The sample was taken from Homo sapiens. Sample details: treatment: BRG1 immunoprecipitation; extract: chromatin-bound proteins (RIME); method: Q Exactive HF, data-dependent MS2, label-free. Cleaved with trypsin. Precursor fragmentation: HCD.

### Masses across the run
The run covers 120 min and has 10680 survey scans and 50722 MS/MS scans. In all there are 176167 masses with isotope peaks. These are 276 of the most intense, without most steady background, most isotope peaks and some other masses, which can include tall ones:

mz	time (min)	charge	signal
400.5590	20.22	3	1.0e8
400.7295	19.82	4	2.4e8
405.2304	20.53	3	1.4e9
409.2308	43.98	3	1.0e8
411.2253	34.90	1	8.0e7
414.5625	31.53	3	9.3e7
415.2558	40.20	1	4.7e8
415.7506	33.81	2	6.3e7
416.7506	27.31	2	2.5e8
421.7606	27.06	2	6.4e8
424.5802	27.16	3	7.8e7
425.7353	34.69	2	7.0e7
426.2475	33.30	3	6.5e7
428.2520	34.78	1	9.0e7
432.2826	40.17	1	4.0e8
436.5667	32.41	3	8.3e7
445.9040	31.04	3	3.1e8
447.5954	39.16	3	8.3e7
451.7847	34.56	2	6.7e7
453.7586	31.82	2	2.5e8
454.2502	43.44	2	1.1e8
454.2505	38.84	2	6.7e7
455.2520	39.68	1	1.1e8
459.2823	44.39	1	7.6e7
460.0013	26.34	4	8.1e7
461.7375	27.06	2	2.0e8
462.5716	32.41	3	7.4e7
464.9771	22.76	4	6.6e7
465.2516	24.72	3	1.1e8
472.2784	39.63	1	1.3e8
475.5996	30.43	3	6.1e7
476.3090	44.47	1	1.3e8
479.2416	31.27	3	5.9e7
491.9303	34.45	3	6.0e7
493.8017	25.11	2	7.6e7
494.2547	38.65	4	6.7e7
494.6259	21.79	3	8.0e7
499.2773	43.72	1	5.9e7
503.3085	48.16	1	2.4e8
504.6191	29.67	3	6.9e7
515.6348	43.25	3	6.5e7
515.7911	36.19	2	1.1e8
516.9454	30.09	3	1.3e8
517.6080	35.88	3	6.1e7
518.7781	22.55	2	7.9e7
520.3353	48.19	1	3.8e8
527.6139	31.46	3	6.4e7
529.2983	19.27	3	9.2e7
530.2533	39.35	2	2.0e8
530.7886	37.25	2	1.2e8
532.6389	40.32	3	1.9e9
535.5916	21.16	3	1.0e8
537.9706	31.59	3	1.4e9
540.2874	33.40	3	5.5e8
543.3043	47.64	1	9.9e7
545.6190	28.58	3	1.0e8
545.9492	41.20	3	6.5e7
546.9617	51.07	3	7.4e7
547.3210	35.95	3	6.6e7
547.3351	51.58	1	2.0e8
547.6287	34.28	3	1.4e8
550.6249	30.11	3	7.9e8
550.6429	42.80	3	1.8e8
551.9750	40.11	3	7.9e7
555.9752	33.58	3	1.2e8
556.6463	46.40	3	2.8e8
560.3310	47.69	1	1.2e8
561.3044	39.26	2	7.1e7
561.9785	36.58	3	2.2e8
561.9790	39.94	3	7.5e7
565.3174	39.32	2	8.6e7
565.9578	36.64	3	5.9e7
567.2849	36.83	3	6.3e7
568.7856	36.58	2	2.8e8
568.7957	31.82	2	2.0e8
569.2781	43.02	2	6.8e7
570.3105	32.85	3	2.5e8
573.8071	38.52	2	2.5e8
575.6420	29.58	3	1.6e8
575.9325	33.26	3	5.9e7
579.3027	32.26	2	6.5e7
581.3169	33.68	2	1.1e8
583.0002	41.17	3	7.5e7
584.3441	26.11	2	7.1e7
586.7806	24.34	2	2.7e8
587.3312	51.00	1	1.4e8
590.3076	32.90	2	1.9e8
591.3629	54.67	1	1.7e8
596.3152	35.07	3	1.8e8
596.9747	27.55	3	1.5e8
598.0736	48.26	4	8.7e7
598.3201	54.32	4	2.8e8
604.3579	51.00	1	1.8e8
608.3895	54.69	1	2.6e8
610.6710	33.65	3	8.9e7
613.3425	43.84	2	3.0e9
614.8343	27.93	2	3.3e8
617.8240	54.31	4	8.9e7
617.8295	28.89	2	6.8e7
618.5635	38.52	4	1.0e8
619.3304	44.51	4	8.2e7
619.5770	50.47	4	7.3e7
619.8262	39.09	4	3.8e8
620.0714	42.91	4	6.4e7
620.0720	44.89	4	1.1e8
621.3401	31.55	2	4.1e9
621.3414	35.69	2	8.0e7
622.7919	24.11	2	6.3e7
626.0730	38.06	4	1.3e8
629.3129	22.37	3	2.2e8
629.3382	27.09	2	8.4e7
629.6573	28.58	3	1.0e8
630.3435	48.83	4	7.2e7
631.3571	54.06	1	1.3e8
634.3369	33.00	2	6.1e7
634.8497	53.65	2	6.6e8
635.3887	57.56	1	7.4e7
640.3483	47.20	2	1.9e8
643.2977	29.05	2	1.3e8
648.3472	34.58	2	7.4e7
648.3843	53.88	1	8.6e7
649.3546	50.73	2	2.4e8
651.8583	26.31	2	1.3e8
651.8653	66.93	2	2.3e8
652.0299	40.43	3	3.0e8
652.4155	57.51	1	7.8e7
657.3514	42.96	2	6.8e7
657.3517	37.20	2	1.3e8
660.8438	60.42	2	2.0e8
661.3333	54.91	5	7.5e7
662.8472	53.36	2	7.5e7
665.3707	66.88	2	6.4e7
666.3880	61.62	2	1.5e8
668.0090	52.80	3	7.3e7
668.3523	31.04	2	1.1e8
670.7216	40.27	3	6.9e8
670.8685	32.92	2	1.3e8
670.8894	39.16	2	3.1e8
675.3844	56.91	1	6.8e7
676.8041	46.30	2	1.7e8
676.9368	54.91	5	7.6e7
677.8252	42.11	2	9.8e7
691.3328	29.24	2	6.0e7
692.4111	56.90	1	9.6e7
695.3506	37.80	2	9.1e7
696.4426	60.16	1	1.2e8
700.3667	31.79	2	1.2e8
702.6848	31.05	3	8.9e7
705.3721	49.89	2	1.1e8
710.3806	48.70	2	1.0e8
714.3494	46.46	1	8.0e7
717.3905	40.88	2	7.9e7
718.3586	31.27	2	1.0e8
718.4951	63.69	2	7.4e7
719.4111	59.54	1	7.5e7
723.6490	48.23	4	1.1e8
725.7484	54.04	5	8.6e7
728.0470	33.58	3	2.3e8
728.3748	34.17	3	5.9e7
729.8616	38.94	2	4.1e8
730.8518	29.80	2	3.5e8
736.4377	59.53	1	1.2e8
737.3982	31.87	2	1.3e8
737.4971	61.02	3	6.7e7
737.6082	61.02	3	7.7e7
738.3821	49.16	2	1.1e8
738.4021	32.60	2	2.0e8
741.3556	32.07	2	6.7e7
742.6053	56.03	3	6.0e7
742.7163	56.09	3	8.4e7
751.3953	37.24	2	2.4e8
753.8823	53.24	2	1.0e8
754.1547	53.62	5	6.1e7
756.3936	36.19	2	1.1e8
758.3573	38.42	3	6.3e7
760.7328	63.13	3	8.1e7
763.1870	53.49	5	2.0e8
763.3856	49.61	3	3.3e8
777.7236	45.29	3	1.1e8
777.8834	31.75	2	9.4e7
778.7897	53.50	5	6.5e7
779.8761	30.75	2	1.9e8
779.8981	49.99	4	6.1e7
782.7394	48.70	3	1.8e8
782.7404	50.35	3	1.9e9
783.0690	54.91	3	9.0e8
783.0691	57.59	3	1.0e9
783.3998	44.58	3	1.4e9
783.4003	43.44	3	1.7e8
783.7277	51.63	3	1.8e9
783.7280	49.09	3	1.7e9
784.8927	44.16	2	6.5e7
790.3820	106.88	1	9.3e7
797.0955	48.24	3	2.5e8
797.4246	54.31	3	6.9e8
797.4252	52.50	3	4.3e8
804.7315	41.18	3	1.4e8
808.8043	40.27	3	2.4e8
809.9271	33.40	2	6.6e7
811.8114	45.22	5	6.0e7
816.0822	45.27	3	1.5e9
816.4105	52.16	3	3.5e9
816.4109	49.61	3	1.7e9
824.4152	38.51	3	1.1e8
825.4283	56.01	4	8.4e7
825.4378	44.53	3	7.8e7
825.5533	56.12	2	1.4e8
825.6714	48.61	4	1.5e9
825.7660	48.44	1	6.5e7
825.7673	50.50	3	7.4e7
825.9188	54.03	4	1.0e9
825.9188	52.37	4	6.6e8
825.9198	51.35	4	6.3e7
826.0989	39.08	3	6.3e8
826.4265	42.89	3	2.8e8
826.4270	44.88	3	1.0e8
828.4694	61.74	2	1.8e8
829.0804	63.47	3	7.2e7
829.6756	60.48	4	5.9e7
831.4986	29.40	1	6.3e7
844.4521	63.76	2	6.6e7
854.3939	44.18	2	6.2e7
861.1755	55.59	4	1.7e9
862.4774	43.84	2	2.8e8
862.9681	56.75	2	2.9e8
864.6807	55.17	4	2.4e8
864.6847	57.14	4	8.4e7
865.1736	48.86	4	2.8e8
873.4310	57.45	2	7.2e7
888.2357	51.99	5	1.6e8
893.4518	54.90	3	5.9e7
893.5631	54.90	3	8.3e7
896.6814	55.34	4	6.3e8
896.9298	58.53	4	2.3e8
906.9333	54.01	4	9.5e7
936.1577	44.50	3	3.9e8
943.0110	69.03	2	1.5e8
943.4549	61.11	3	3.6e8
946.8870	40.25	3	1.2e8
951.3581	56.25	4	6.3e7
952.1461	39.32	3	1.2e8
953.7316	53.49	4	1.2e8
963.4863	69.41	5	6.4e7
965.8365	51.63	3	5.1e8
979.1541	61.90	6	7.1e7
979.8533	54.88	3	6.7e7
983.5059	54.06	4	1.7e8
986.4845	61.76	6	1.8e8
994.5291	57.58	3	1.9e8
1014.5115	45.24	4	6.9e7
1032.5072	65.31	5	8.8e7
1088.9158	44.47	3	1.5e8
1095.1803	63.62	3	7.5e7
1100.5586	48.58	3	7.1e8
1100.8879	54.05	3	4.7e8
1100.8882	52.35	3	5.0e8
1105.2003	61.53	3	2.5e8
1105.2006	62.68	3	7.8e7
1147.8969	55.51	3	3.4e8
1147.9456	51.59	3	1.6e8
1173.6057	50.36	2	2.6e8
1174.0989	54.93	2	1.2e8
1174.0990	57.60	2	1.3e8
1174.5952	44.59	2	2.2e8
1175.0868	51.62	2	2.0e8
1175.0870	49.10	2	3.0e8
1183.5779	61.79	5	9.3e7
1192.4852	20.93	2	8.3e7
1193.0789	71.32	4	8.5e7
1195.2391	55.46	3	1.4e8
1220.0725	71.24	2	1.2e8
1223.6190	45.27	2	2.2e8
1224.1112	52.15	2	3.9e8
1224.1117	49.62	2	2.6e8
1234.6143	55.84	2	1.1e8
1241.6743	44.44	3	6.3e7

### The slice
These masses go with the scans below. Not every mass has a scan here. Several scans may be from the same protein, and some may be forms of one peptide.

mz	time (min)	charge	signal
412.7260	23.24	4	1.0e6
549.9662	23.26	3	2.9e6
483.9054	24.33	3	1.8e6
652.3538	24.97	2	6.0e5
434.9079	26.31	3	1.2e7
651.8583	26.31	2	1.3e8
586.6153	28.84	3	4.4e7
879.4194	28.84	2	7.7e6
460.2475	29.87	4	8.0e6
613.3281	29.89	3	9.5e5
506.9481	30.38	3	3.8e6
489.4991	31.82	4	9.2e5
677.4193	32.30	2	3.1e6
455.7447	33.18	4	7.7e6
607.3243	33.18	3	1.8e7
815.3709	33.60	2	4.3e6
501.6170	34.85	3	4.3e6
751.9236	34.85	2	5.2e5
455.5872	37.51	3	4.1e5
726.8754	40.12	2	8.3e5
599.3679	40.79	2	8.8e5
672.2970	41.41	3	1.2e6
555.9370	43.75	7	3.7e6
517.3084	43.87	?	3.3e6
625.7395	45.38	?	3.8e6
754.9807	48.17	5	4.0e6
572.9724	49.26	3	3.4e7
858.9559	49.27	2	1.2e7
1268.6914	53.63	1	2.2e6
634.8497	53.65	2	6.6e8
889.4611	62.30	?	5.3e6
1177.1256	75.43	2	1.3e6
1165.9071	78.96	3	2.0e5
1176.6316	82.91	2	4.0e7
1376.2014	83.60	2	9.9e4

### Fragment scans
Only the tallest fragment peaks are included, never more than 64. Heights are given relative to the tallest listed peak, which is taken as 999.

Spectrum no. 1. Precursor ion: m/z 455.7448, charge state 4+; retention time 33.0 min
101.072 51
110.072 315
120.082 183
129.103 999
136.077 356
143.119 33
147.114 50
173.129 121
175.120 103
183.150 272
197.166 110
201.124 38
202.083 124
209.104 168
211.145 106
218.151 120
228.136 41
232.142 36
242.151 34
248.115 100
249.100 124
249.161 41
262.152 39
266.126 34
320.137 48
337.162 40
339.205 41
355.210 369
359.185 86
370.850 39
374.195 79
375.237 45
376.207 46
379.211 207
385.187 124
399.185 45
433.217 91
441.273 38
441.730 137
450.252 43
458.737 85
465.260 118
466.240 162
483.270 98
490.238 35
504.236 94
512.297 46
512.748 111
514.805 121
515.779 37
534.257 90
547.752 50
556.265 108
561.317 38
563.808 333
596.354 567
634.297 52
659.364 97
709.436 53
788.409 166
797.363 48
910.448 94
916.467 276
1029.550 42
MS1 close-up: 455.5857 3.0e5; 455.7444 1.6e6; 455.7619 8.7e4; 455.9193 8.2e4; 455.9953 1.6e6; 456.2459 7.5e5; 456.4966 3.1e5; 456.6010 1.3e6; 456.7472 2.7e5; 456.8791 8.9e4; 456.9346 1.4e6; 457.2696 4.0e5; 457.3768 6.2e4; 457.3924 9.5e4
Peptide call: (pyro)-QKHQEYLNSILQHAK, 98%
Fragment assignments: 129.10 y1-H2O, 596.35 y5, 355.21 y3, 136.08 immonium Y, 110.07 immonium H, 379.21 int LQH, 466.24 y4-NH3, 218.15 y2, 465.26 y4-H2O, 512.75 b8²⁺, 556.27 b9²⁺, 483.27 y4, 910.45 b7, 504.24 b8-NH3²⁺, 534.26 int QEYL, 359.19 b3-H2O, 709.44 y6, 634.30 b5, 101.07 immonium Q, 547.75 b9-NH3²⁺, 147.11 y1, 797.36 b6, 399.19 b6²⁺, 450.25 int LQHA, 337.16 int QHA, 201.12 y2-NH3

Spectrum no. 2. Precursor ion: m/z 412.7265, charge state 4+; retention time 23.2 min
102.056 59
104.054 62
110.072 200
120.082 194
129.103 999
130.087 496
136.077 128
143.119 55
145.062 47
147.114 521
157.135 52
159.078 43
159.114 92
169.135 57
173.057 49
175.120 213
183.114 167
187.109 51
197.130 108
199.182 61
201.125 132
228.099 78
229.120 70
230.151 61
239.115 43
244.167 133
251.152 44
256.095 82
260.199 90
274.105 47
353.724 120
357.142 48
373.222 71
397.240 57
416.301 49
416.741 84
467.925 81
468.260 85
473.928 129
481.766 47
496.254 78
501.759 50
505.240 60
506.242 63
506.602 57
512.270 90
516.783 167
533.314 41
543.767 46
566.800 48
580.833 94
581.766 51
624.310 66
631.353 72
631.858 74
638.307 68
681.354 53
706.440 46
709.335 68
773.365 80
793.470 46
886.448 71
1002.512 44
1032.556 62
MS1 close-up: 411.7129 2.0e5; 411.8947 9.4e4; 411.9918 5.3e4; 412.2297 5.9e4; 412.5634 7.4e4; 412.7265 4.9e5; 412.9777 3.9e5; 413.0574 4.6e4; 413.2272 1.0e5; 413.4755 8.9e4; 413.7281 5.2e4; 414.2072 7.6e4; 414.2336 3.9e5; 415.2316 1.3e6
Peptide call: LDGTTKAEDRGMLLK, 99%
Fragment assignments: 129.10 y1-H2O, 147.11 y1, 130.09 y1-NH3, 516.78 y9²⁺, 201.13 a2, 473.93 y13³⁺, 580.83 y10²⁺, 512.27 y14³⁺, 260.20 y2, 416.74 y7²⁺, 256.10 int DGT-H2O, 631.86 y11²⁺ isotope, 631.35 y11²⁺, 229.12 b2, 638.31 b12²⁺, 1032.56 y9, 104.05 immonium M, 102.06 immonium E, 274.11 int DGT

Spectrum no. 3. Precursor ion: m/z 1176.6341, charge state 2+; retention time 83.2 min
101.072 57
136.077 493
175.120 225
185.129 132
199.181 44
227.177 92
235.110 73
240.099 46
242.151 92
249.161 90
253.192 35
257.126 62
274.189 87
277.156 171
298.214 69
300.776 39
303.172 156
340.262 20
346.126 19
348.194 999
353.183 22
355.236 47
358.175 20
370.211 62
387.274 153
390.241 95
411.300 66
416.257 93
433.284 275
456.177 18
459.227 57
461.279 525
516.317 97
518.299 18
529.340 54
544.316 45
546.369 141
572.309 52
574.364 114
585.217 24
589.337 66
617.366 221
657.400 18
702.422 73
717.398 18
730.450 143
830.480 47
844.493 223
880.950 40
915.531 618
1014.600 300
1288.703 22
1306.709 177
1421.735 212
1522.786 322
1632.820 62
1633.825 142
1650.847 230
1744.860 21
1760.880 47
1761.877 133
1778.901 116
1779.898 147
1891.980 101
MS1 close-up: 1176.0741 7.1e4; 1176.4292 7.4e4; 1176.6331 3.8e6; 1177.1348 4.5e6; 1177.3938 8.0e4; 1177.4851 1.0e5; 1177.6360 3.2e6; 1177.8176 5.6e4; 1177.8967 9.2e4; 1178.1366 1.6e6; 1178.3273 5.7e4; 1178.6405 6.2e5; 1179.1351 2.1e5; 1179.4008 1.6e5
Peptide call: LAYLLQQTDEYVANLTELVR, 99%
Fragment assignments: 348.19 b3, 915.53 y8, 461.28 b4, 136.08 immonium Y, 1522.79 y13, 1014.60 y9, 433.28 a4, 1650.85 y14, 175.12 y1, 844.49 y7, 617.37 y5, 1421.74 y12, 1306.71 y11, 277.16 int YL, 387.27 y3, 1779.90 y15 isotope, 730.45 y6, 1633.83 y14-NH3, 546.37 a5, 1761.88 y15-NH3, 185.13 b2, 1778.90 y15, 574.36 b5, 1891.98 y16, 516.32 y4, 390.24 int YLL, 227.18 int LL, 242.15 int LQ, 249.16 int YL-CO, 274.19 y2, 235.11 int AY, 702.42 b6, 589.34 y10²⁺, 1632.82 y14-H2O, 370.21 int LQQ, 257.13 int QQ, 101.07 immonium Q, 1760.88 y15-H2O, 355.24 int LLQ, 830.48 b7, 199.18 int LL-CO, 880.95 y15-H2O²⁺, 1288.70 y11-H2O, 358.18 int QQT, 346.13 int TDE, 518.30 int YLLQ

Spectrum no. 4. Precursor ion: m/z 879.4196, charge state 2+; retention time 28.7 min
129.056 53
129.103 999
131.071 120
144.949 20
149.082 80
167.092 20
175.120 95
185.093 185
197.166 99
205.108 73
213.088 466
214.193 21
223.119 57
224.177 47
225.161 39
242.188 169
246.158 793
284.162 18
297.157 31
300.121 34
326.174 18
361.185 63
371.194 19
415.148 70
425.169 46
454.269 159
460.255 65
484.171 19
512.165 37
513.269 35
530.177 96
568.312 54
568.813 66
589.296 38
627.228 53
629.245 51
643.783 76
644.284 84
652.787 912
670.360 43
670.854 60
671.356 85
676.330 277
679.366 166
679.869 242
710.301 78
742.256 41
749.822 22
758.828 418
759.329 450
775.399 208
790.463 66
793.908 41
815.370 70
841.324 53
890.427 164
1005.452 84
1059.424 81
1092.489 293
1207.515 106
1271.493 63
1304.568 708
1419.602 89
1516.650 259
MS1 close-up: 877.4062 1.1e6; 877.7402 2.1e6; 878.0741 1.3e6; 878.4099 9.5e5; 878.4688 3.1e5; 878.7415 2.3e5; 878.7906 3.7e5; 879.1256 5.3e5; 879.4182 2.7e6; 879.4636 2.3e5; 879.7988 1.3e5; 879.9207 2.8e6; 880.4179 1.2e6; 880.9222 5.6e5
Peptide call: KIPDPDSDDVSEVDAR, 99%
Fragment assignments: 652.79 y12²⁺, 246.16 y2, 1304.57 y12, 213.09 int PD, 759.33 y14²⁺ isotope, 758.83 y14²⁺, 1092.49 y10, 676.33 y6, 1516.65 y14, 775.40 y7, 185.09 int PD-CO, 242.19 b2, 890.43 y8, 454.27 b4, 1207.52 y11, 530.18 int PDSDD, 175.12 y1, 1419.60 y13, 644.28 y12-H2O²⁺ isotope, 1005.45 y9, 710.30 y13²⁺, 643.78 y12-H2O²⁺, 415.15 int DPDS, 815.37 y15²⁺, 460.26 y4, 361.19 y3, 627.23 int PDPDSD, 629.25 int PDSDDV, 224.18 b2-H2O, 425.17 int PDPD, 225.16 b2-NH3, 589.30 y5, 300.12 int PDS, 749.82 y14-H2O²⁺, 214.19 a2, 326.17 int IPD

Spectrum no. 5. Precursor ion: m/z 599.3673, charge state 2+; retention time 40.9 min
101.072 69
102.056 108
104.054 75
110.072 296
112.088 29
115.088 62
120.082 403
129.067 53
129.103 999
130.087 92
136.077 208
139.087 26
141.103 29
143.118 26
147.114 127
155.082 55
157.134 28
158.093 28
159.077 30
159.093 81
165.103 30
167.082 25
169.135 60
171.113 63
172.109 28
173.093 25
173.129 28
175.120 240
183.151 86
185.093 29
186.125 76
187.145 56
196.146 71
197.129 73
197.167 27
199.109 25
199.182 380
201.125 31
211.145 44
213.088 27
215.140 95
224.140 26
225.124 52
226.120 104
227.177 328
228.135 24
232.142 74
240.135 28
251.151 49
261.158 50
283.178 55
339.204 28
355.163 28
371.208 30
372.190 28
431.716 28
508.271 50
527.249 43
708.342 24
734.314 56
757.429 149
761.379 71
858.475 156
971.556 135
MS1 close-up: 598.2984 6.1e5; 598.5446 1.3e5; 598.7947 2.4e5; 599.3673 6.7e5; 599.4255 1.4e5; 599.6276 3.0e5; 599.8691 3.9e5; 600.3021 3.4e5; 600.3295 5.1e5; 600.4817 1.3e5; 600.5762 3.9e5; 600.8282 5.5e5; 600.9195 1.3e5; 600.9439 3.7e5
Peptide call: ILLTGTPLQNK, 50%; LLLTGTPLQNK, 50%
Fragment assignments, assuming the first: 129.10 y1-H2O, 199.18 a2, 227.18 b2, 858.48 y8, 757.43 y7, 971.56 y9, 147.11 y1, 130.09 y1-NH3, 101.07 immonium Q, 261.16 y2, 371.21 y3-H2O, 339.20 int PLQ, 372.19 y3-NH3

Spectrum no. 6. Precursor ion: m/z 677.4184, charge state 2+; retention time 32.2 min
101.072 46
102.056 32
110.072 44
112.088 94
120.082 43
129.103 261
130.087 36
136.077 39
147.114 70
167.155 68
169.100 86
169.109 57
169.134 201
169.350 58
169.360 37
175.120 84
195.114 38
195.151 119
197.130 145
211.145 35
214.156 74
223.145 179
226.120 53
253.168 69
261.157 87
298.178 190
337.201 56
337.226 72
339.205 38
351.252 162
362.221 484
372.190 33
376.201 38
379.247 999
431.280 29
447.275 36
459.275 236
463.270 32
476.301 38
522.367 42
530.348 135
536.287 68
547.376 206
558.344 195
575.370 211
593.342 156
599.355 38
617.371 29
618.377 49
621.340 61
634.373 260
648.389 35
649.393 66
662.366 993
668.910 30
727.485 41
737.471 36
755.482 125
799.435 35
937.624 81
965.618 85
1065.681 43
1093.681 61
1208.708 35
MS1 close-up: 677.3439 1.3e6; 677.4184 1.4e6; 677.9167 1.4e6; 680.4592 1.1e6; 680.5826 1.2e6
Peptide call: RILLTGTPLQNK, 45%; RLLLTGTPLQNK, 45%
Fragment assignments, assuming the first: 129.10 y1-H2O, 755.48 b7, 112.09 immonium R-NH3, 261.16 y2, 965.62 b9, 937.62 a9, 147.11 y1, 253.17 b2-NH3, 1093.68 b10, 101.07 immonium Q, 1065.68 a10, 727.49 a7, 599.36 y5, 130.09 y1-NH3, 737.47 b7-H2O, 372.19 y3-NH3, 668.91 p-NH3²⁺

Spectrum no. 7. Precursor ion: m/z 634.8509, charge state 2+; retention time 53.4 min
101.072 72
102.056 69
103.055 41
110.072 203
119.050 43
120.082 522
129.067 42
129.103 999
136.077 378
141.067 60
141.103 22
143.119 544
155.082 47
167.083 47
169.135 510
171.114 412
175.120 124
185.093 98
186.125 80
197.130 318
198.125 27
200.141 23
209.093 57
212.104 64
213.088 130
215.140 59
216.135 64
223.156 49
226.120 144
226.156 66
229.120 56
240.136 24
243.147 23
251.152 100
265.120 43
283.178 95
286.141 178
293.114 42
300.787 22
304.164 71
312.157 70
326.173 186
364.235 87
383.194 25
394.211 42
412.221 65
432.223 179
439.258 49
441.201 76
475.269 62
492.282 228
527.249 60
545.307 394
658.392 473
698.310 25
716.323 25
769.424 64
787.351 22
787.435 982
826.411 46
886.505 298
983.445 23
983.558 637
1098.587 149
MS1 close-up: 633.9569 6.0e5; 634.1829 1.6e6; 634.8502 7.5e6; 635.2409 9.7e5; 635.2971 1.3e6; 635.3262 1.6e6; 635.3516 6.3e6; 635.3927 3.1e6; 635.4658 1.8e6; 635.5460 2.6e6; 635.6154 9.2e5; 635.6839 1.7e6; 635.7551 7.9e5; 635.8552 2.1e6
Peptide call: GLDPVEILQER, 99%
Fragment assignments: 787.44 y6, 983.56 y8, 143.12 a2, 169.14 int PV-CO, 658.39 y5, 171.11 b2, 545.31 y4, 197.13 int PV, 886.51 y7, 492.28 y8²⁺, 326.17 int LDP, 432.22 y3, 286.14 b3, 1098.59 y9, 213.09 int DP, 175.12 y1, 185.09 int DP-CO, 441.20 int DPVE, 101.07 immonium Q, 304.16 y2, 312.16 int DPV, 102.06 immonium E, 769.42 y6-H2O, 229.12 int LD, 439.26 int PVEI, 383.19 b4

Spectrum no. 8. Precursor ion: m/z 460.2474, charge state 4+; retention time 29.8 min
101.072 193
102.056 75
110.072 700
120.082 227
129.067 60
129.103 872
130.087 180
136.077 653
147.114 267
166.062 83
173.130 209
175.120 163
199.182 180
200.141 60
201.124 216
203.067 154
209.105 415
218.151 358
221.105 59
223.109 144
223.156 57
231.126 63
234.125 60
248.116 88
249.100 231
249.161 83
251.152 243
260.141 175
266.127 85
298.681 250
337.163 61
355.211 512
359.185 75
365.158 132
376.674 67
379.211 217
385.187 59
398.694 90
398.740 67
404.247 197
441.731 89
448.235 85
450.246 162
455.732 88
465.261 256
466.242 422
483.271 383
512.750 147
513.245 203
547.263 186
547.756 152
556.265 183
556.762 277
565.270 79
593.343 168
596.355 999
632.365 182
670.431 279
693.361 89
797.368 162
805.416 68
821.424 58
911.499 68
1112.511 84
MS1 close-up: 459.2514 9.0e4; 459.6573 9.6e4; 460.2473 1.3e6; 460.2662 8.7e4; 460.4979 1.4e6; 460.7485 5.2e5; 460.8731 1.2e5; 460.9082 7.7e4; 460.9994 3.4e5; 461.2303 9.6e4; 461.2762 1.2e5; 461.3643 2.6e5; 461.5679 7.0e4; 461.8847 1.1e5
Against scan 1, the neutral mass is about 18.01 Da heavier. Shared peaks include scan 1's y1, y2, y3, y4 and y5. Moved by the same mass, divided by the ion's charge: scan 1's b9²⁺ to 565.27.
Peptide call: QKHQEYLN(deam)SILQHAK, 85%; QHKQEYLN(deam)SILQHAK, 10%
Fragment assignments, assuming the first: 596.36 y5, 129.10 y1-H2O, 110.07 immonium H, 136.08 immonium Y, 355.21 y3, 466.24 y4-NH3, 209.11 int HA, 483.27 y4, 218.15 y2, 556.76 b9-NH3²⁺, 147.11 y1, 465.26 y4-H2O, 298.68 y5²⁺, 379.21 int LQH, 201.12 y2-NH3, 513.25 b8-NH3²⁺, 101.07 a1, 556.27 b9-H2O²⁺, 130.09 y1-NH3, 450.25 int LQHA, 797.37 b6-NH3, 203.07 int N(deam)S, 512.75 b8-H2O²⁺, 398.69 b6-H2O²⁺, 455.73 b7-NH3²⁺, 266.13 int HQ, 1112.51 b9-NH3, 565.27 b9²⁺, 102.06 immonium E, 911.50 y8, 398.74 y7²⁺, 337.16 int QHA, 200.14 y2-H2O

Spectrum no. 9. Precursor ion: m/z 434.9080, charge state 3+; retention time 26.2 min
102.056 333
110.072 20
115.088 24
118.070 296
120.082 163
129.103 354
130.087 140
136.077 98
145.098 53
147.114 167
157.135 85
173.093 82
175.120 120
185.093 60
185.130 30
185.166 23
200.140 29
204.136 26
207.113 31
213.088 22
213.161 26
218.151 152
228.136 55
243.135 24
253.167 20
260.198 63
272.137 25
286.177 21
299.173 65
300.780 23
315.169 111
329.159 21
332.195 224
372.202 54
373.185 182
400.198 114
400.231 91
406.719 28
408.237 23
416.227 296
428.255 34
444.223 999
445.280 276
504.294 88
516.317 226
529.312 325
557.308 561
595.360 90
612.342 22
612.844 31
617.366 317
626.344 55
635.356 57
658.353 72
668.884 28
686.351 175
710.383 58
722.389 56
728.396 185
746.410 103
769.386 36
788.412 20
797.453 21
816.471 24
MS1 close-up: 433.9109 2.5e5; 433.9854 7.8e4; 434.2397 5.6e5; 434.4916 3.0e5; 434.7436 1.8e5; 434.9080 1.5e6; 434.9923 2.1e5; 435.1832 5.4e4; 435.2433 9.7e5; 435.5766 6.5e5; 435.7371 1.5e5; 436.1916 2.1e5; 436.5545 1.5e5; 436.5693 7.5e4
Peptide call: RDTALETALNAK, 99%
Fragment assignments: 444.22 b4, 557.31 b5, 129.10 y1-H2O, 102.06 immonium E, 529.31 a5, 617.37 y6, 416.23 a4, 445.28 y4, 516.32 y5, 332.20 y3, 728.40 y7-H2O, 373.19 b3, 686.35 b6, 147.11 y1, 218.15 y2, 130.09 y1-NH3, 315.17 y3-NH3, 746.41 y7, 157.14 int AL-CO, 173.09 int TA, 658.35 a6, 299.17 int ALN, 228.14 int LN, 145.10 int TA-CO, 769.39 b7-H2O, 428.26 y4-NH3, 185.13 int AL, 200.14 y2-H2O, 272.14 b2, 243.14 int LE, 286.18 int TAL

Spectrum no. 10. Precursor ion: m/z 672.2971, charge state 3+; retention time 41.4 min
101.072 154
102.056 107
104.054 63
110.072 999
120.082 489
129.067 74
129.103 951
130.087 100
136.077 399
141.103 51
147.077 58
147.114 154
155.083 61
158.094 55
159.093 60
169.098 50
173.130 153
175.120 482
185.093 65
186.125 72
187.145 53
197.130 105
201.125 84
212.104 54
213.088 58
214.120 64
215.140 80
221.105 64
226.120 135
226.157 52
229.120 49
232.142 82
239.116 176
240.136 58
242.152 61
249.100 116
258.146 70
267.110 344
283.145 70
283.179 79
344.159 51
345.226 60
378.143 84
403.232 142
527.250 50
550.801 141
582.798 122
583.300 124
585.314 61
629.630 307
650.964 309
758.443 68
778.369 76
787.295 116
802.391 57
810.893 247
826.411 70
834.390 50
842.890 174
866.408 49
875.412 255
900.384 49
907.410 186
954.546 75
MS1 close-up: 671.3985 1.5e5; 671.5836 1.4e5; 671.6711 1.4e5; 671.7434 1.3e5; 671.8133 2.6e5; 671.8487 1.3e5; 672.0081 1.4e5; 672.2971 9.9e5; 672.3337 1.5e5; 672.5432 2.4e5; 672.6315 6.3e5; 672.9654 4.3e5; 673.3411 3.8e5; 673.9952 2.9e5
Peptide call: HEEEFDLFM(ox)RM(ox)DLDR, 90%
Fragment assignments: 110.07 immonium H, 120.08 immonium F, 175.12 y1, 267.11 b2, 650.96 p-CH4SO³⁺, 239.12 a2, 403.23 y3, 249.10 b2-H2O, 787.30 b6, 102.06 immonium E, 378.14 b3-H2O, 104.05 immonium M, 158.09 y1-NH3, 900.38 b7

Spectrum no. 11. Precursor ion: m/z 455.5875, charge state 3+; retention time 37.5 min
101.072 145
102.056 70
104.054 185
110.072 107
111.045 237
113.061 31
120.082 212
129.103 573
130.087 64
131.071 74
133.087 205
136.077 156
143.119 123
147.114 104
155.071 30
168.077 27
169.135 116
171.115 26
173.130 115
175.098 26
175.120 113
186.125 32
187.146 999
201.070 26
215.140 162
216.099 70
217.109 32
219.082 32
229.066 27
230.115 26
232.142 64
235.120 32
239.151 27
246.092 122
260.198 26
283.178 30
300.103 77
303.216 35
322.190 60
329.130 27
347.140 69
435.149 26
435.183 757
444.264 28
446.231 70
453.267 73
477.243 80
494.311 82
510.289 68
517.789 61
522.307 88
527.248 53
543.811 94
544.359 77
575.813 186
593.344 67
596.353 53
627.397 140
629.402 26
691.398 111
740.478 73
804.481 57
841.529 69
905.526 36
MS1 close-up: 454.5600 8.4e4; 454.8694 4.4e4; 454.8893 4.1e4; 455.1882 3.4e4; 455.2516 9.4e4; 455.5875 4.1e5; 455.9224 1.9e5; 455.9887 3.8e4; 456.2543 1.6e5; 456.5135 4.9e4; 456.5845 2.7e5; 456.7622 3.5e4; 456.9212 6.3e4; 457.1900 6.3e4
Peptide call: TLMNTIM(ox)QLRK, 99%
Fragment assignments: 187.15 a2, 129.10 y1-H2O, 575.81 y9²⁺, 104.05 immonium M, 215.14 b2, 101.07 immonium Q, 627.40 y5-CH4SO, 691.40 y5, 147.11 y1, 543.81 y9-CH4SO²⁺, 544.36 y4, 453.27 y7²⁺, 740.48 y6-CH4SO, 841.53 y7-CH4SO, 347.14 int MNT, 510.29 y8²⁺, 130.09 y1-NH3, 804.48 y6, 905.53 y7, 303.22 y2, 444.26 y7-H2O²⁺, 329.13 int MNT-H2O

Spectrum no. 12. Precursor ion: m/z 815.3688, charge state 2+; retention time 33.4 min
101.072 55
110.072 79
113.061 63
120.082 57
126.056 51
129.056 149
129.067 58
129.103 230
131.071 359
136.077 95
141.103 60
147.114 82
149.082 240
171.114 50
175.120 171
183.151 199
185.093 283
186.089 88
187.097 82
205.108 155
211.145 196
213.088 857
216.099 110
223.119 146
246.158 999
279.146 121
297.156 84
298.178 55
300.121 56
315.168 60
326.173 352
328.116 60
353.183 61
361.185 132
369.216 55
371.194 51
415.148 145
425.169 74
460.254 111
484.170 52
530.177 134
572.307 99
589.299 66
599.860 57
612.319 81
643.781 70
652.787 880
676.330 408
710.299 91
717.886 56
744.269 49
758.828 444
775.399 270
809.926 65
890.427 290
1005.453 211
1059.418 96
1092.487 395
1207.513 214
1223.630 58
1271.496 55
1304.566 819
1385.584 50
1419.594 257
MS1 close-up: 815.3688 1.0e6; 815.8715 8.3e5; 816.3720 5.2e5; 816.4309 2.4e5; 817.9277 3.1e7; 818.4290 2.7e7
Compared with scan 4, this peptide measures about 128.10 Da lighter. The peaks in common include that scan's y9, y10, y11, y12, y12²⁺, y13, y13²⁺ and y14²⁺. Shifted by that mass: that scan's b4 to 326.17 (b3 here).
Peptide call: IPDPDSDDVSEVDAR, 99%
Fragment assignments: 246.16 y2, 652.79 y12²⁺, 213.09 int PD, 1304.57 y12, 758.83 y14²⁺, 676.33 y6, 1092.49 y10, 326.17 b3, 890.43 y8, 185.09 int PD-CO, 775.40 y7, 1419.59 y13, 1207.51 y11, 1005.45 y9, 183.15 a2, 211.15 b2, 175.12 y1, 415.15 int DPDS, 530.18 int PDSDD, 361.19 y3, 460.25 y4, 710.30 y13²⁺, 425.17 int PDPD, 643.78 y12-H2O²⁺, 589.30 y5, 328.12 int DPD, 300.12 int PDS, 298.18 a3

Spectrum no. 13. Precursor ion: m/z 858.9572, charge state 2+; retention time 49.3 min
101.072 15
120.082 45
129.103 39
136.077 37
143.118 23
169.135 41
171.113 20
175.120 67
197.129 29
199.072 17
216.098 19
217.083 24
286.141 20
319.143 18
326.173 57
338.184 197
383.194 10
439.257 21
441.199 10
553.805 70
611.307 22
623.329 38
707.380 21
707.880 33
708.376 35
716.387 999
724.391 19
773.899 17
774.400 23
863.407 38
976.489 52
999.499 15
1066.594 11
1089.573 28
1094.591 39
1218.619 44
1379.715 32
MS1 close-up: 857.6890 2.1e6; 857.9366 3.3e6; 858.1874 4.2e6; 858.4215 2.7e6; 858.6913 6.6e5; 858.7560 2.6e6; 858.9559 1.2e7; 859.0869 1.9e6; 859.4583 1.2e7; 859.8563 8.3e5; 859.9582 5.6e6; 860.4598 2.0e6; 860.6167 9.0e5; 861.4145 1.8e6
Relative to scan 7, the neutral mass is about 448.21 Da heavier. Shared peaks include scan 7's b2, b3, b4 and y1. Moved by the same mass, divided by the ion's charge: that scan's y8²⁺ to 716.39 (y11²⁺ here).
Peptide call: GLDPVEILQEREYR, 99%
Fragment assignments: 716.39 y11²⁺, 338.18 y2, 553.81 y8²⁺, 175.12 y1, 326.17 int LDP, 976.49 y7-NH3, 1218.62 y9-NH3, 169.14 int PV-CO, 623.33 y4, 863.41 y6-NH3, 136.08 immonium Y, 708.38 y11-NH3²⁺ isotope, 707.88 y11-NH3²⁺, 1379.72 b12, 197.13 int PV, 1089.57 y8-NH3, 774.40 y12²⁺ isotope, 143.12 a2, 611.31 b6, 439.26 int PVEI, 707.38 y11-H2O²⁺, 171.11 b2, 286.14 b3, 724.39 b7, 773.90 y12²⁺, 101.07 immonium Q, 383.19 b4, 441.20 int DPVE

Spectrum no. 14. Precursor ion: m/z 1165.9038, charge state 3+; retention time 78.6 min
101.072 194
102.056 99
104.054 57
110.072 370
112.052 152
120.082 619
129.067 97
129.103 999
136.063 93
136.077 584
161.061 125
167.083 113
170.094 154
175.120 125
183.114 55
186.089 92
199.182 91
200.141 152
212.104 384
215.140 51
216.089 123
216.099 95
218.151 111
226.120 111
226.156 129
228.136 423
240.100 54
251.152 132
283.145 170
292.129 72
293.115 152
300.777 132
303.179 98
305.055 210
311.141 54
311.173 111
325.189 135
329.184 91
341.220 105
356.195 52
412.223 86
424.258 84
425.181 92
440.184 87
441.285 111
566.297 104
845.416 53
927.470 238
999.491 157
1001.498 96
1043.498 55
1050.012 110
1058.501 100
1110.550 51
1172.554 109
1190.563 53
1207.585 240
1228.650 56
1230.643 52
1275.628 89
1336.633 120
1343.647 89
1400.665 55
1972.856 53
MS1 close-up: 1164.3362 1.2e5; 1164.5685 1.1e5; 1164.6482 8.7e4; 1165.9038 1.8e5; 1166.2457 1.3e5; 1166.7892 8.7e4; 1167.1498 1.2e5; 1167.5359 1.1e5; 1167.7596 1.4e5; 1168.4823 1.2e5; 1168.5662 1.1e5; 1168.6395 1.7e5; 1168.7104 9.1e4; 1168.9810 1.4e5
Peptide call: AGGLGLNLQSADTVIIFDSDWN(deam)PHQDLQAQDR, 75%
Fragment assignments: 120.08 immonium F, 228.14 int GGL, 110.07 immonium H, 1207.59 y10, 101.07 a2, 175.12 y1, 1336.63 y23²⁺, 311.17 int LQS-H2O, 341.22 int LNL, 566.30 b7-NH3, 129.07 b2, 186.09 b3, 329.18 int LQS, 1400.67 y24²⁺, 1190.56 y10-NH3, 845.42 y7, 1972.86 y16, 356.20 b5, 1110.55 y9

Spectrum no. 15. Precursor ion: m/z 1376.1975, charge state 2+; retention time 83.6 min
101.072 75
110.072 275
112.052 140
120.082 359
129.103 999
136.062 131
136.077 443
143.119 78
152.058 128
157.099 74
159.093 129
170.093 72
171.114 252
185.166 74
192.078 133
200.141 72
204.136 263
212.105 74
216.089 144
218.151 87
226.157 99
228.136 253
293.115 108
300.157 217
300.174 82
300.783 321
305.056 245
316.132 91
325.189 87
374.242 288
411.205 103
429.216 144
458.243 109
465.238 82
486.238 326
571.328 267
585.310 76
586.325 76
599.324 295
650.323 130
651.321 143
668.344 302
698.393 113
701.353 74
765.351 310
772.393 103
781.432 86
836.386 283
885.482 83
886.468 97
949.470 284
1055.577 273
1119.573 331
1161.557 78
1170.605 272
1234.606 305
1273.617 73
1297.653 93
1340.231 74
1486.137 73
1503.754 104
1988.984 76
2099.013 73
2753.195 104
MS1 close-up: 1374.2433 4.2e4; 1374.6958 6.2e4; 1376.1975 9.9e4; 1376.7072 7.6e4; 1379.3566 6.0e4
Peptide call: GLEWLVSLYNNNLN(deam)GILADEM(ox)GLGK isolated at M+1, 85%
Fragment assignments: 129.10 y1-H2O, 136.08 immonium Y, 1119.57 y11, 486.24 b4, 765.35 y7, 1234.61 y12, 599.32 b5, 374.24 y4, 949.47 y9, 836.39 y8, 1055.58 y11-CH4SO, 1170.61 y12-CH4SO, 571.33 a5, 204.14 y2, 228.14 int GLG, 171.11 b2, 300.16 b3, 429.22 int LEW, 651.32 y6 isotope, 650.32 y6, 159.09 immonium W, 698.39 b6, 458.24 a4, 772.39 y8-CH4SO, 411.21 int LEW-H2O, 143.12 a2, 586.33 y6-CH4SO, 701.35 y7-CH4SO

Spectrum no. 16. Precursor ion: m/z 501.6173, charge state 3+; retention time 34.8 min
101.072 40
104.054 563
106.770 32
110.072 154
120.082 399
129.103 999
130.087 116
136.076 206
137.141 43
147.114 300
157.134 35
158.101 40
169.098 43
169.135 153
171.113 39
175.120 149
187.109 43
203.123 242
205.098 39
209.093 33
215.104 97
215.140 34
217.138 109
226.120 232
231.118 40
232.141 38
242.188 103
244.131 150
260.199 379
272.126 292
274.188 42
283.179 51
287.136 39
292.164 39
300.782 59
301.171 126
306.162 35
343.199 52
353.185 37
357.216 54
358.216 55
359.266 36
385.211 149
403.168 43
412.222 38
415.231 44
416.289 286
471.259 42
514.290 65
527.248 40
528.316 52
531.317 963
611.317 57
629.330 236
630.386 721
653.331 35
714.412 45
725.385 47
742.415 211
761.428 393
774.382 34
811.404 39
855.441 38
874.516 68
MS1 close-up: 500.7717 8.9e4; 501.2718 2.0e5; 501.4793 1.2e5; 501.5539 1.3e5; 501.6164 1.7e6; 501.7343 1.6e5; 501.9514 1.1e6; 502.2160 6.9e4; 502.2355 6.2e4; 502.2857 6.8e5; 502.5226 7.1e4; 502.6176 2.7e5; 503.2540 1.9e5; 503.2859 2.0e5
Peptide call: VDKQSALMVN(deam)GVLK, 99%
Fragment assignments: 129.10 y1-H2O, 531.32 y5, 630.39 y6, 104.05 immonium M, 761.43 y7, 260.20 y2, 147.11 y1, 272.13 int VN(deam)G, 416.29 y4, 203.12 int MV-CO, 629.33 b6, 742.42 b7, 244.13 int DK, 385.21 int N(deam)GVL, 130.09 y1-NH3, 242.19 y2-H2O, 215.10 b2, 874.52 y8, 514.29 y5-NH3, 611.32 b6-H2O, 343.20 b3, 725.39 b7-NH3, 415.23 int KQSA, 403.17 int MVN(deam)G, 187.11 a2, 471.26 b4, 231.12 int MV, 101.07 immonium Q, 287.14 int QSA, 855.44 b8-H2O, 359.27 y3, 306.16 b6-H2O²⁺

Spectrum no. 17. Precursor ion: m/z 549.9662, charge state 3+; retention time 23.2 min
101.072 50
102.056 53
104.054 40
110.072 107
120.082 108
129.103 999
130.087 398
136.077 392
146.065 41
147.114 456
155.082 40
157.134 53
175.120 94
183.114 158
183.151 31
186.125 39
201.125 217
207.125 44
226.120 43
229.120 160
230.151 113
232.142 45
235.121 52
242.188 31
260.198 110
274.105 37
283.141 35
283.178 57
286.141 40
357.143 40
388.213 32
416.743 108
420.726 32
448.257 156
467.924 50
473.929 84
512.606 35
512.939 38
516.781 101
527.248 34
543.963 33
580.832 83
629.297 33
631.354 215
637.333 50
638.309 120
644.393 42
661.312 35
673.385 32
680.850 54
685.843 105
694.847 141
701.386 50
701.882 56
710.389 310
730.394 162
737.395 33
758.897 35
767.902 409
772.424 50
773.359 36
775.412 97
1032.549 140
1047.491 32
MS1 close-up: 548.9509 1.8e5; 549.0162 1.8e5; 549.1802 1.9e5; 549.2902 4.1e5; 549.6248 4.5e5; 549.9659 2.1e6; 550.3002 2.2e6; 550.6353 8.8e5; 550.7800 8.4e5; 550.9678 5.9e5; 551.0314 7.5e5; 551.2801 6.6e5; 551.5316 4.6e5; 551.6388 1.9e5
Same neutral mass as scan 2, in a different charge state and at about the same time. Recurring here: that scan's y1, y2, y7²⁺, y9, y9²⁺, y10²⁺, y11²⁺ and y13³⁺.
Peptide call: LDGTTKAEDRGMLLK, 99%
Fragment assignments: 129.10 y1-H2O, 147.11 y1, 767.90 y14²⁺, 130.09 y1-NH3, 710.39 y13²⁺, 201.13 a2, 631.35 y11²⁺, 229.12 b2, 694.85 b13²⁺, 1032.55 y9, 638.31 b12²⁺, 230.15 int TK, 260.20 y2, 416.74 y7²⁺, 685.84 b13-H2O²⁺, 516.78 y9²⁺, 473.93 y13³⁺, 580.83 y10²⁺, 701.88 y13-NH3²⁺, 102.06 immonium E, 701.39 y13-H2O²⁺, 104.05 immonium M, 286.14 b3, 274.11 int DGT, 758.90 y14-H2O²⁺, 543.96 p-H2O³⁺, 629.30 b12-H2O²⁺, 242.19 y2-H2O

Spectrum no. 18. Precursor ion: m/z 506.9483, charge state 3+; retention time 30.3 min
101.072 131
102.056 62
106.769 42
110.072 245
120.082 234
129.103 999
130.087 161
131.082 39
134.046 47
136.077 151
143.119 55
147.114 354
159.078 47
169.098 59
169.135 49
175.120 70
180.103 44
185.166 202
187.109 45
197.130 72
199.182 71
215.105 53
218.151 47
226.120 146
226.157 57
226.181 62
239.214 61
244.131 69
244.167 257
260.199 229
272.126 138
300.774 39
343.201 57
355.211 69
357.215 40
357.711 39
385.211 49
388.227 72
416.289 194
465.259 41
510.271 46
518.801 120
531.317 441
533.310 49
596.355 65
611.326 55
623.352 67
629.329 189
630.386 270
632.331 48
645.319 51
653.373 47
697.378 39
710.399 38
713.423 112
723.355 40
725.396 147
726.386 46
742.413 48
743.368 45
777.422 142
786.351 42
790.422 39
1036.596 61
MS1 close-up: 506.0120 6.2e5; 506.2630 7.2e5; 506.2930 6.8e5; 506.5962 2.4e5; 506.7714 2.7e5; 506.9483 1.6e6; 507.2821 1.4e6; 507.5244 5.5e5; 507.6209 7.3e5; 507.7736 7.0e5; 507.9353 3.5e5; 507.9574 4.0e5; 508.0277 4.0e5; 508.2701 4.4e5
Relative to scan 16, the neutral mass is about 15.99 Da heavier. Recurring here: scan 16's b3, b6, b7, y1, y2, y4, y5 and y6. Moved by the same mass: that scan's y7 to 777.42.
Peptide call: VDKQSALM(ox)VN(deam)GVLK, 99%
Fragment assignments: 129.10 y1-H2O, 531.32 y5, 147.11 y1, 630.39 y6, 260.20 y2, 416.29 y4, 629.33 b6, 130.09 y1-NH3, 777.42 y7, 272.13 int VN(deam)G, 101.07 immonium Q, 713.42 y7-CH4SO, 343.20 b3, 215.11 b2, 385.21 int N(deam)GVL, 742.41 b7, 187.11 a2

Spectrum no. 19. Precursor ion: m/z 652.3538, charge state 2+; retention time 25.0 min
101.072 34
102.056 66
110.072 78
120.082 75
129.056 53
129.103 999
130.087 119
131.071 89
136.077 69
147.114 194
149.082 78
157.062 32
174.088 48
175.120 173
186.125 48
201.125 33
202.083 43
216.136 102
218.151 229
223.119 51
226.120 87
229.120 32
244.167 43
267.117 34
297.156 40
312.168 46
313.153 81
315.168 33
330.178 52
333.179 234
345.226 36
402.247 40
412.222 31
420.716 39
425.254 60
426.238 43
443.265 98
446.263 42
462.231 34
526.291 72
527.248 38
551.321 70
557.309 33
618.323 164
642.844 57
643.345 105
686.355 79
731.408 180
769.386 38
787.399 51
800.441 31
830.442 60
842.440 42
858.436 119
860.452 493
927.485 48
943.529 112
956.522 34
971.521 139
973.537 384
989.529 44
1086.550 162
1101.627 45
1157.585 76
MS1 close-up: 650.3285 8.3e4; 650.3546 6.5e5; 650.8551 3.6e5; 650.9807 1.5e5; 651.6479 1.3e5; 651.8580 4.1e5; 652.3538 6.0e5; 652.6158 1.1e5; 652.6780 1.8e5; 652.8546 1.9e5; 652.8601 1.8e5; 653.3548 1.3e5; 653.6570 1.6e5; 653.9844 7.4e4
Compared with scan 9, the neutral mass is about 0.99 Da heavier. Recurring here: scan 9's b5, b6, y1 and y2. Moved by the same mass: scan 9's y3 to 333.18, y4 to 446.26.
Peptide call: RDTALETALN(deam)AK, 95%
Fragment assignments: 129.10 y1-H2O, 333.18 y3, 218.15 y2, 147.11 y1, 1086.55 b10, 971.52 b9, 858.44 b8, 130.09 y1-NH3, 943.53 a9, 643.35 p-H2O²⁺, 686.36 b6, 1157.59 b11, 102.06 immonium E, 830.44 a8, 787.40 b7, 446.26 y4, 420.72 b8-H2O²⁺, 769.39 b7-H2O, 315.17 y3-H2O, 201.13 y2-NH3, 557.31 b5
Likely co-fragmented peptide: NSKIEISELNR (2+), giving 175.12 y1, 202.08 b2, 330.18 b3, 402.25 y3, 443.27 b4, 618.32 y5, 731.41 y6, 860.45 y7, 973.54 y8, 1101.63 y9

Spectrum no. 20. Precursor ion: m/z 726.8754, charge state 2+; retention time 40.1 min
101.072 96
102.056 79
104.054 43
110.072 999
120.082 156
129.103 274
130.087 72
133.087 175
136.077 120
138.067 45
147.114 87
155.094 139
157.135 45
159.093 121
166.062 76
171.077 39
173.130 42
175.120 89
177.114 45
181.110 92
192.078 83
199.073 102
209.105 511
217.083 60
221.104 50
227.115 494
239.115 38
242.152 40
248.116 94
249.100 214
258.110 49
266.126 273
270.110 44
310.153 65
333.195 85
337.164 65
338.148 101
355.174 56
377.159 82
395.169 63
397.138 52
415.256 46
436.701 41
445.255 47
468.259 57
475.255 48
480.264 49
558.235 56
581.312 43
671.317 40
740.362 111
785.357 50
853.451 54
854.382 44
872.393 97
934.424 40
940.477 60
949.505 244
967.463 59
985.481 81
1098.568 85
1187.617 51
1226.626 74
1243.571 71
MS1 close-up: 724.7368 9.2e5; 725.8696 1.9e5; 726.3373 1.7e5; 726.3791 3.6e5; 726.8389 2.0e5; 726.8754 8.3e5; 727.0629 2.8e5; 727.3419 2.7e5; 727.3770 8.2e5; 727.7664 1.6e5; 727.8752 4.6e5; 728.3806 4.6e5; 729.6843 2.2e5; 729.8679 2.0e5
Peptide call: HQEYLNSILQHA, 99%
Fragment assignments: 110.07 immonium H, 209.11 y2-H2O, 227.12 y2, 266.13 b2, 249.10 b2-NH3, 136.08 immonium Y, 338.15 y3-NH3, 872.39 b7, 101.07 immonium Q, 248.12 b2-H2O, 1098.57 b9, 377.16 b3-H2O, 985.48 b8, 102.06 immonium E, 1226.63 b10, 337.16 y3-H2O, 395.17 b3, 967.46 b8-H2O, 468.26 y4, 355.17 y3, 558.24 b4, 1187.62 y10, 785.36 b6, 258.11 int QE, 854.38 b7-H2O, 436.70 b7²⁺, 671.32 b5, 242.15 int LQ

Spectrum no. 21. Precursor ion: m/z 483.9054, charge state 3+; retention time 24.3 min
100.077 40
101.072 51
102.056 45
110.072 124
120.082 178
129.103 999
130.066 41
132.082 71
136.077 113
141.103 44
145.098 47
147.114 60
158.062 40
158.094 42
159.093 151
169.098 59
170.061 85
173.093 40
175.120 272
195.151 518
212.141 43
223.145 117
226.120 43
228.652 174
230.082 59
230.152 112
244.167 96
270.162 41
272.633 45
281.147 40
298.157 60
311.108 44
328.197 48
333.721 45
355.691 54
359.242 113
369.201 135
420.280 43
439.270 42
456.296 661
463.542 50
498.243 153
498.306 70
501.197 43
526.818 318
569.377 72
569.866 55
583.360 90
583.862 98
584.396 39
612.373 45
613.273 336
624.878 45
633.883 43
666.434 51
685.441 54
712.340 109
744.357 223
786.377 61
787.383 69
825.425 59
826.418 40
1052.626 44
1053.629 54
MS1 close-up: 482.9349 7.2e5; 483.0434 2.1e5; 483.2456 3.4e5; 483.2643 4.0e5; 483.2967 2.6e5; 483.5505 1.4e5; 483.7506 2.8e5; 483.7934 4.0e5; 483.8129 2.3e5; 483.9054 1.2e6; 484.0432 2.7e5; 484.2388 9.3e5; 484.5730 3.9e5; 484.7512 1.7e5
Peptide call: WKYM(ox)IVDEGHR, 99%
Fragment assignments: 613.27 y5, 175.12 y1, 498.24 y4, 159.09 immonium W, 369.20 y3, 110.07 immonium H, 136.08 immonium Y, 712.34 y6, 298.16 b2-NH3, 825.43 y7, 102.06 immonium E, 158.09 b2²⁺

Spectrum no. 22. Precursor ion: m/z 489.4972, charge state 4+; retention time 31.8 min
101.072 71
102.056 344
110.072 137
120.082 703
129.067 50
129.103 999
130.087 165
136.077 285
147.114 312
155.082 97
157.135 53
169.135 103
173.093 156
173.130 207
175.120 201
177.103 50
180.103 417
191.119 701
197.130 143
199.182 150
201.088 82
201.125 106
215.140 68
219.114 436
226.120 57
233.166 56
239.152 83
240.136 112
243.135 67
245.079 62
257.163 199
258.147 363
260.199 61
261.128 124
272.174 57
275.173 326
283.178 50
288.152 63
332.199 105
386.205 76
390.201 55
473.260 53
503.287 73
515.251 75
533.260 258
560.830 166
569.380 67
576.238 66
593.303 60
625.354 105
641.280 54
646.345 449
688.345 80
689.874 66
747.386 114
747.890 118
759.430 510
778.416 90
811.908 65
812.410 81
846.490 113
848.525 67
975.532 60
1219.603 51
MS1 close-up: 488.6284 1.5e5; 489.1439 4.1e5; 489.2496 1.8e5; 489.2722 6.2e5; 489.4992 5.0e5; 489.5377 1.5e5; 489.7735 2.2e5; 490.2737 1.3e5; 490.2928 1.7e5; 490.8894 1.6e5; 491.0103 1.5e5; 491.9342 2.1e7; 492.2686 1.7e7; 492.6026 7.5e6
Peptide call: LM(ox)AEDEEGYRKLIDQK isolated at M+1, 99%
Fragment assignments: 129.10 y1-H2O, 258.15 y2-NH3, 102.06 immonium E, 275.17 y2, 147.11 y1, 136.08 immonium Y, 257.16 y2-H2O, 560.83 y9²⁺, 130.09 y1-NH3, 197.13 b2-CH4SO, 261.13 b2, 747.89 y12²⁺ isotope, 747.39 y12²⁺, 625.35 y10²⁺, 812.41 y13²⁺ isotope, 503.29 y4, 101.07 immonium Q, 576.24 b5, 689.87 y11²⁺, 811.91 y13²⁺, 390.20 y3, 641.28 b6-CH4SO

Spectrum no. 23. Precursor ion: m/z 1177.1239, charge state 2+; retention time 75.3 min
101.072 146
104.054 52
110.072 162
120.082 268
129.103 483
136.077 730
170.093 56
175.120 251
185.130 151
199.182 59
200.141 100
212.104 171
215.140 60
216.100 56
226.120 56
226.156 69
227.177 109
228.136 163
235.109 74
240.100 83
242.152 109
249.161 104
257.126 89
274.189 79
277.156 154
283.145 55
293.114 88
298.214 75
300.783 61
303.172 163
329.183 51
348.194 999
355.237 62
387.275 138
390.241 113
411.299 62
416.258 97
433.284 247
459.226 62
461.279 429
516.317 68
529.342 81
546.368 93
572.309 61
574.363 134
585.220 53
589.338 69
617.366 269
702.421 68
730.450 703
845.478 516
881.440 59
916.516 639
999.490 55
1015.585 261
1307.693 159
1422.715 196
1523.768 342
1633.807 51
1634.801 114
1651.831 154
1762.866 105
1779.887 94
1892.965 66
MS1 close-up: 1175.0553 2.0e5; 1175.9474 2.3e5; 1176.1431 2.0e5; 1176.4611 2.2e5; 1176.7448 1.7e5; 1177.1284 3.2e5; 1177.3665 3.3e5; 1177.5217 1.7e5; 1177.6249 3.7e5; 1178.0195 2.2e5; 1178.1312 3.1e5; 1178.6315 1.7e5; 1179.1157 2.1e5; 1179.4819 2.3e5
Relative to scan 3, this peptide measures about 0.98 Da heavier. Recurring here: scan 3's b5, b6, y1, y2, y3, y4, y5 and y6. Moved by the same mass: that scan's y7 to 845.48, y8 to 916.52, y9 to 1015.59, y11 to 1307.69, y12 to 1422.72.
Peptide call: LAYLLQQTDEYVAN(deam)LTELVR, 99%
Fragment assignments: 348.19 b3, 136.08 immonium Y, 730.45 y6, 916.52 y8, 845.48 y7, 461.28 b4, 1523.77 y13, 617.37 y5, 1015.59 y9, 175.12 y1, 433.28 a4, 1422.72 y12, 1307.69 y11, 277.16 int YL, 1651.83 y14, 185.13 b2, 101.07 immonium Q, 387.28 y3, 574.36 b5, 1634.80 y14-NH3, 390.24 int YLL, 242.15 int LQ, 227.18 int LL, 1762.87 y15-NH3, 249.16 int YL-CO, 1779.89 y15, 546.37 a5, 257.13 int QQ, 293.11 int EY, 274.19 y2, 235.11 int AY, 702.42 b6, 516.32 y4, 1892.97 y16, 355.24 int LLQ, 215.14 int LT, 199.18 int LL-CO, 881.44 y15-H2O²⁺, 1633.81 y14-H2O

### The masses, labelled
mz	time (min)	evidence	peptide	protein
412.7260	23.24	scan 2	LDGTTKAEDRGMLLK	SMARCA4
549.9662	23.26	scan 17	LDGTTKAEDRGMLLK	SMARCA4
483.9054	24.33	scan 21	WKYM(ox)IVDEGHR	SMARCA4 (or a close relative)
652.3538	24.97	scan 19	RDTALETALN(deam)AK	SMARCA4
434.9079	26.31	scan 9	RDTALETALNAK	SMARCA4
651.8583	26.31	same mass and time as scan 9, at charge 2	RDTALETALNAK	SMARCA4
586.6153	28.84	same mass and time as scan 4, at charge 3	KIPDPDSDDVSEVDAR	SMARCA4
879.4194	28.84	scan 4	KIPDPDSDDVSEVDAR	SMARCA4
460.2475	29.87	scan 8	QKHQEYLN(deam)SILQHAK	SMARCA4 (or a close relative)
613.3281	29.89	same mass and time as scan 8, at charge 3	QKHQEYLN(deam)SILQHAK	SMARCA4 (or a close relative)
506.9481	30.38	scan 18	VDKQSALM(ox)VN(deam)GVLK	SMARCA4
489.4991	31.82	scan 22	LM(ox)AEDEEGYRKLIDQK isolated at M+1	SMARCA4 (or a close relative)
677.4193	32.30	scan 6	RILLTGTPLQNK (I or L uncertain)	SMARCA4 (or a close relative)
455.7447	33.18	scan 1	(pyro)-QKHQEYLNSILQHAK	SMARCA4 (or a close relative)
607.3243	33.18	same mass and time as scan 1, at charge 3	(pyro)-QKHQEYLNSILQHAK	SMARCA4 (or a close relative)
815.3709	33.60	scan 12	IPDPDSDDVSEVDAR	SMARCA4
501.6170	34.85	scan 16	VDKQSALMVN(deam)GVLK	SMARCA4
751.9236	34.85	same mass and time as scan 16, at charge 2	VDKQSALMVN(deam)GVLK	SMARCA4
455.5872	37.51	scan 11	TLMNTIM(ox)QLRK	SMARCA4 (or a close relative)
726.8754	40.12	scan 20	HQEYLNSILQHA	SMARCA4 (or a close relative)
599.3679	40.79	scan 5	ILLTGTPLQNK (I or L uncertain)	SMARCA4 (or a close relative)
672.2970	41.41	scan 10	HEEEFDLFM(ox)RM(ox)DLDR	SMARCA4
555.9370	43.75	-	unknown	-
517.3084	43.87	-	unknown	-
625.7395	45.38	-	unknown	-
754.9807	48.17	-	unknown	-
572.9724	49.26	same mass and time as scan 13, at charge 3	GLDPVEILQEREYR	SMARCA4 (or a close relative)
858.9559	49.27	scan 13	GLDPVEILQEREYR	SMARCA4 (or a close relative)
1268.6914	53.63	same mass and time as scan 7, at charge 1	GLDPVEILQER	SMARCA4 (or a close relative)
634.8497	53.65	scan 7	GLDPVEILQER	SMARCA4 (or a close relative)
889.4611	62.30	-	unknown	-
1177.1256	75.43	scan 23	LAYLLQQTDEYVAN(deam)LTELVR	SMARCA4
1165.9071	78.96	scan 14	AGGLGLNLQSADTVIIFDSDWN(deam)PHQDLQAQDR (uncertain)	SMARCA4, if the peptide is right
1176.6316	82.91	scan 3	LAYLLQQTDEYVANLTELVR	SMARCA4
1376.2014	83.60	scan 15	GLEWLVSLYNNNLN(deam)GILADEM(ox)GLGK isolated at M+1	SMARCA4

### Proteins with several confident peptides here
- Scans 1, 2, 3, 4, 5, 6, 7, 8, 9, 10, 11, 12, 13, 15, 16, 17, 18, 19, 20, 21, 22 and 23: 17 peptides of SWI/SNF-related matrix-associated actin-dependent regulator of chromatin subfamily A member 4 (SMARCA4, P51532). These scans cover residues 360-373, 426-437, 470-484, 530-545, 550-569, 689-704, 742-755, 761-785, 875-885, 906-917, 1034-1044, 1126-1140 and 1309-1323 of its 1647 residues. 9 of the peptides could also come from a close relative. Scan 14 may belong here too.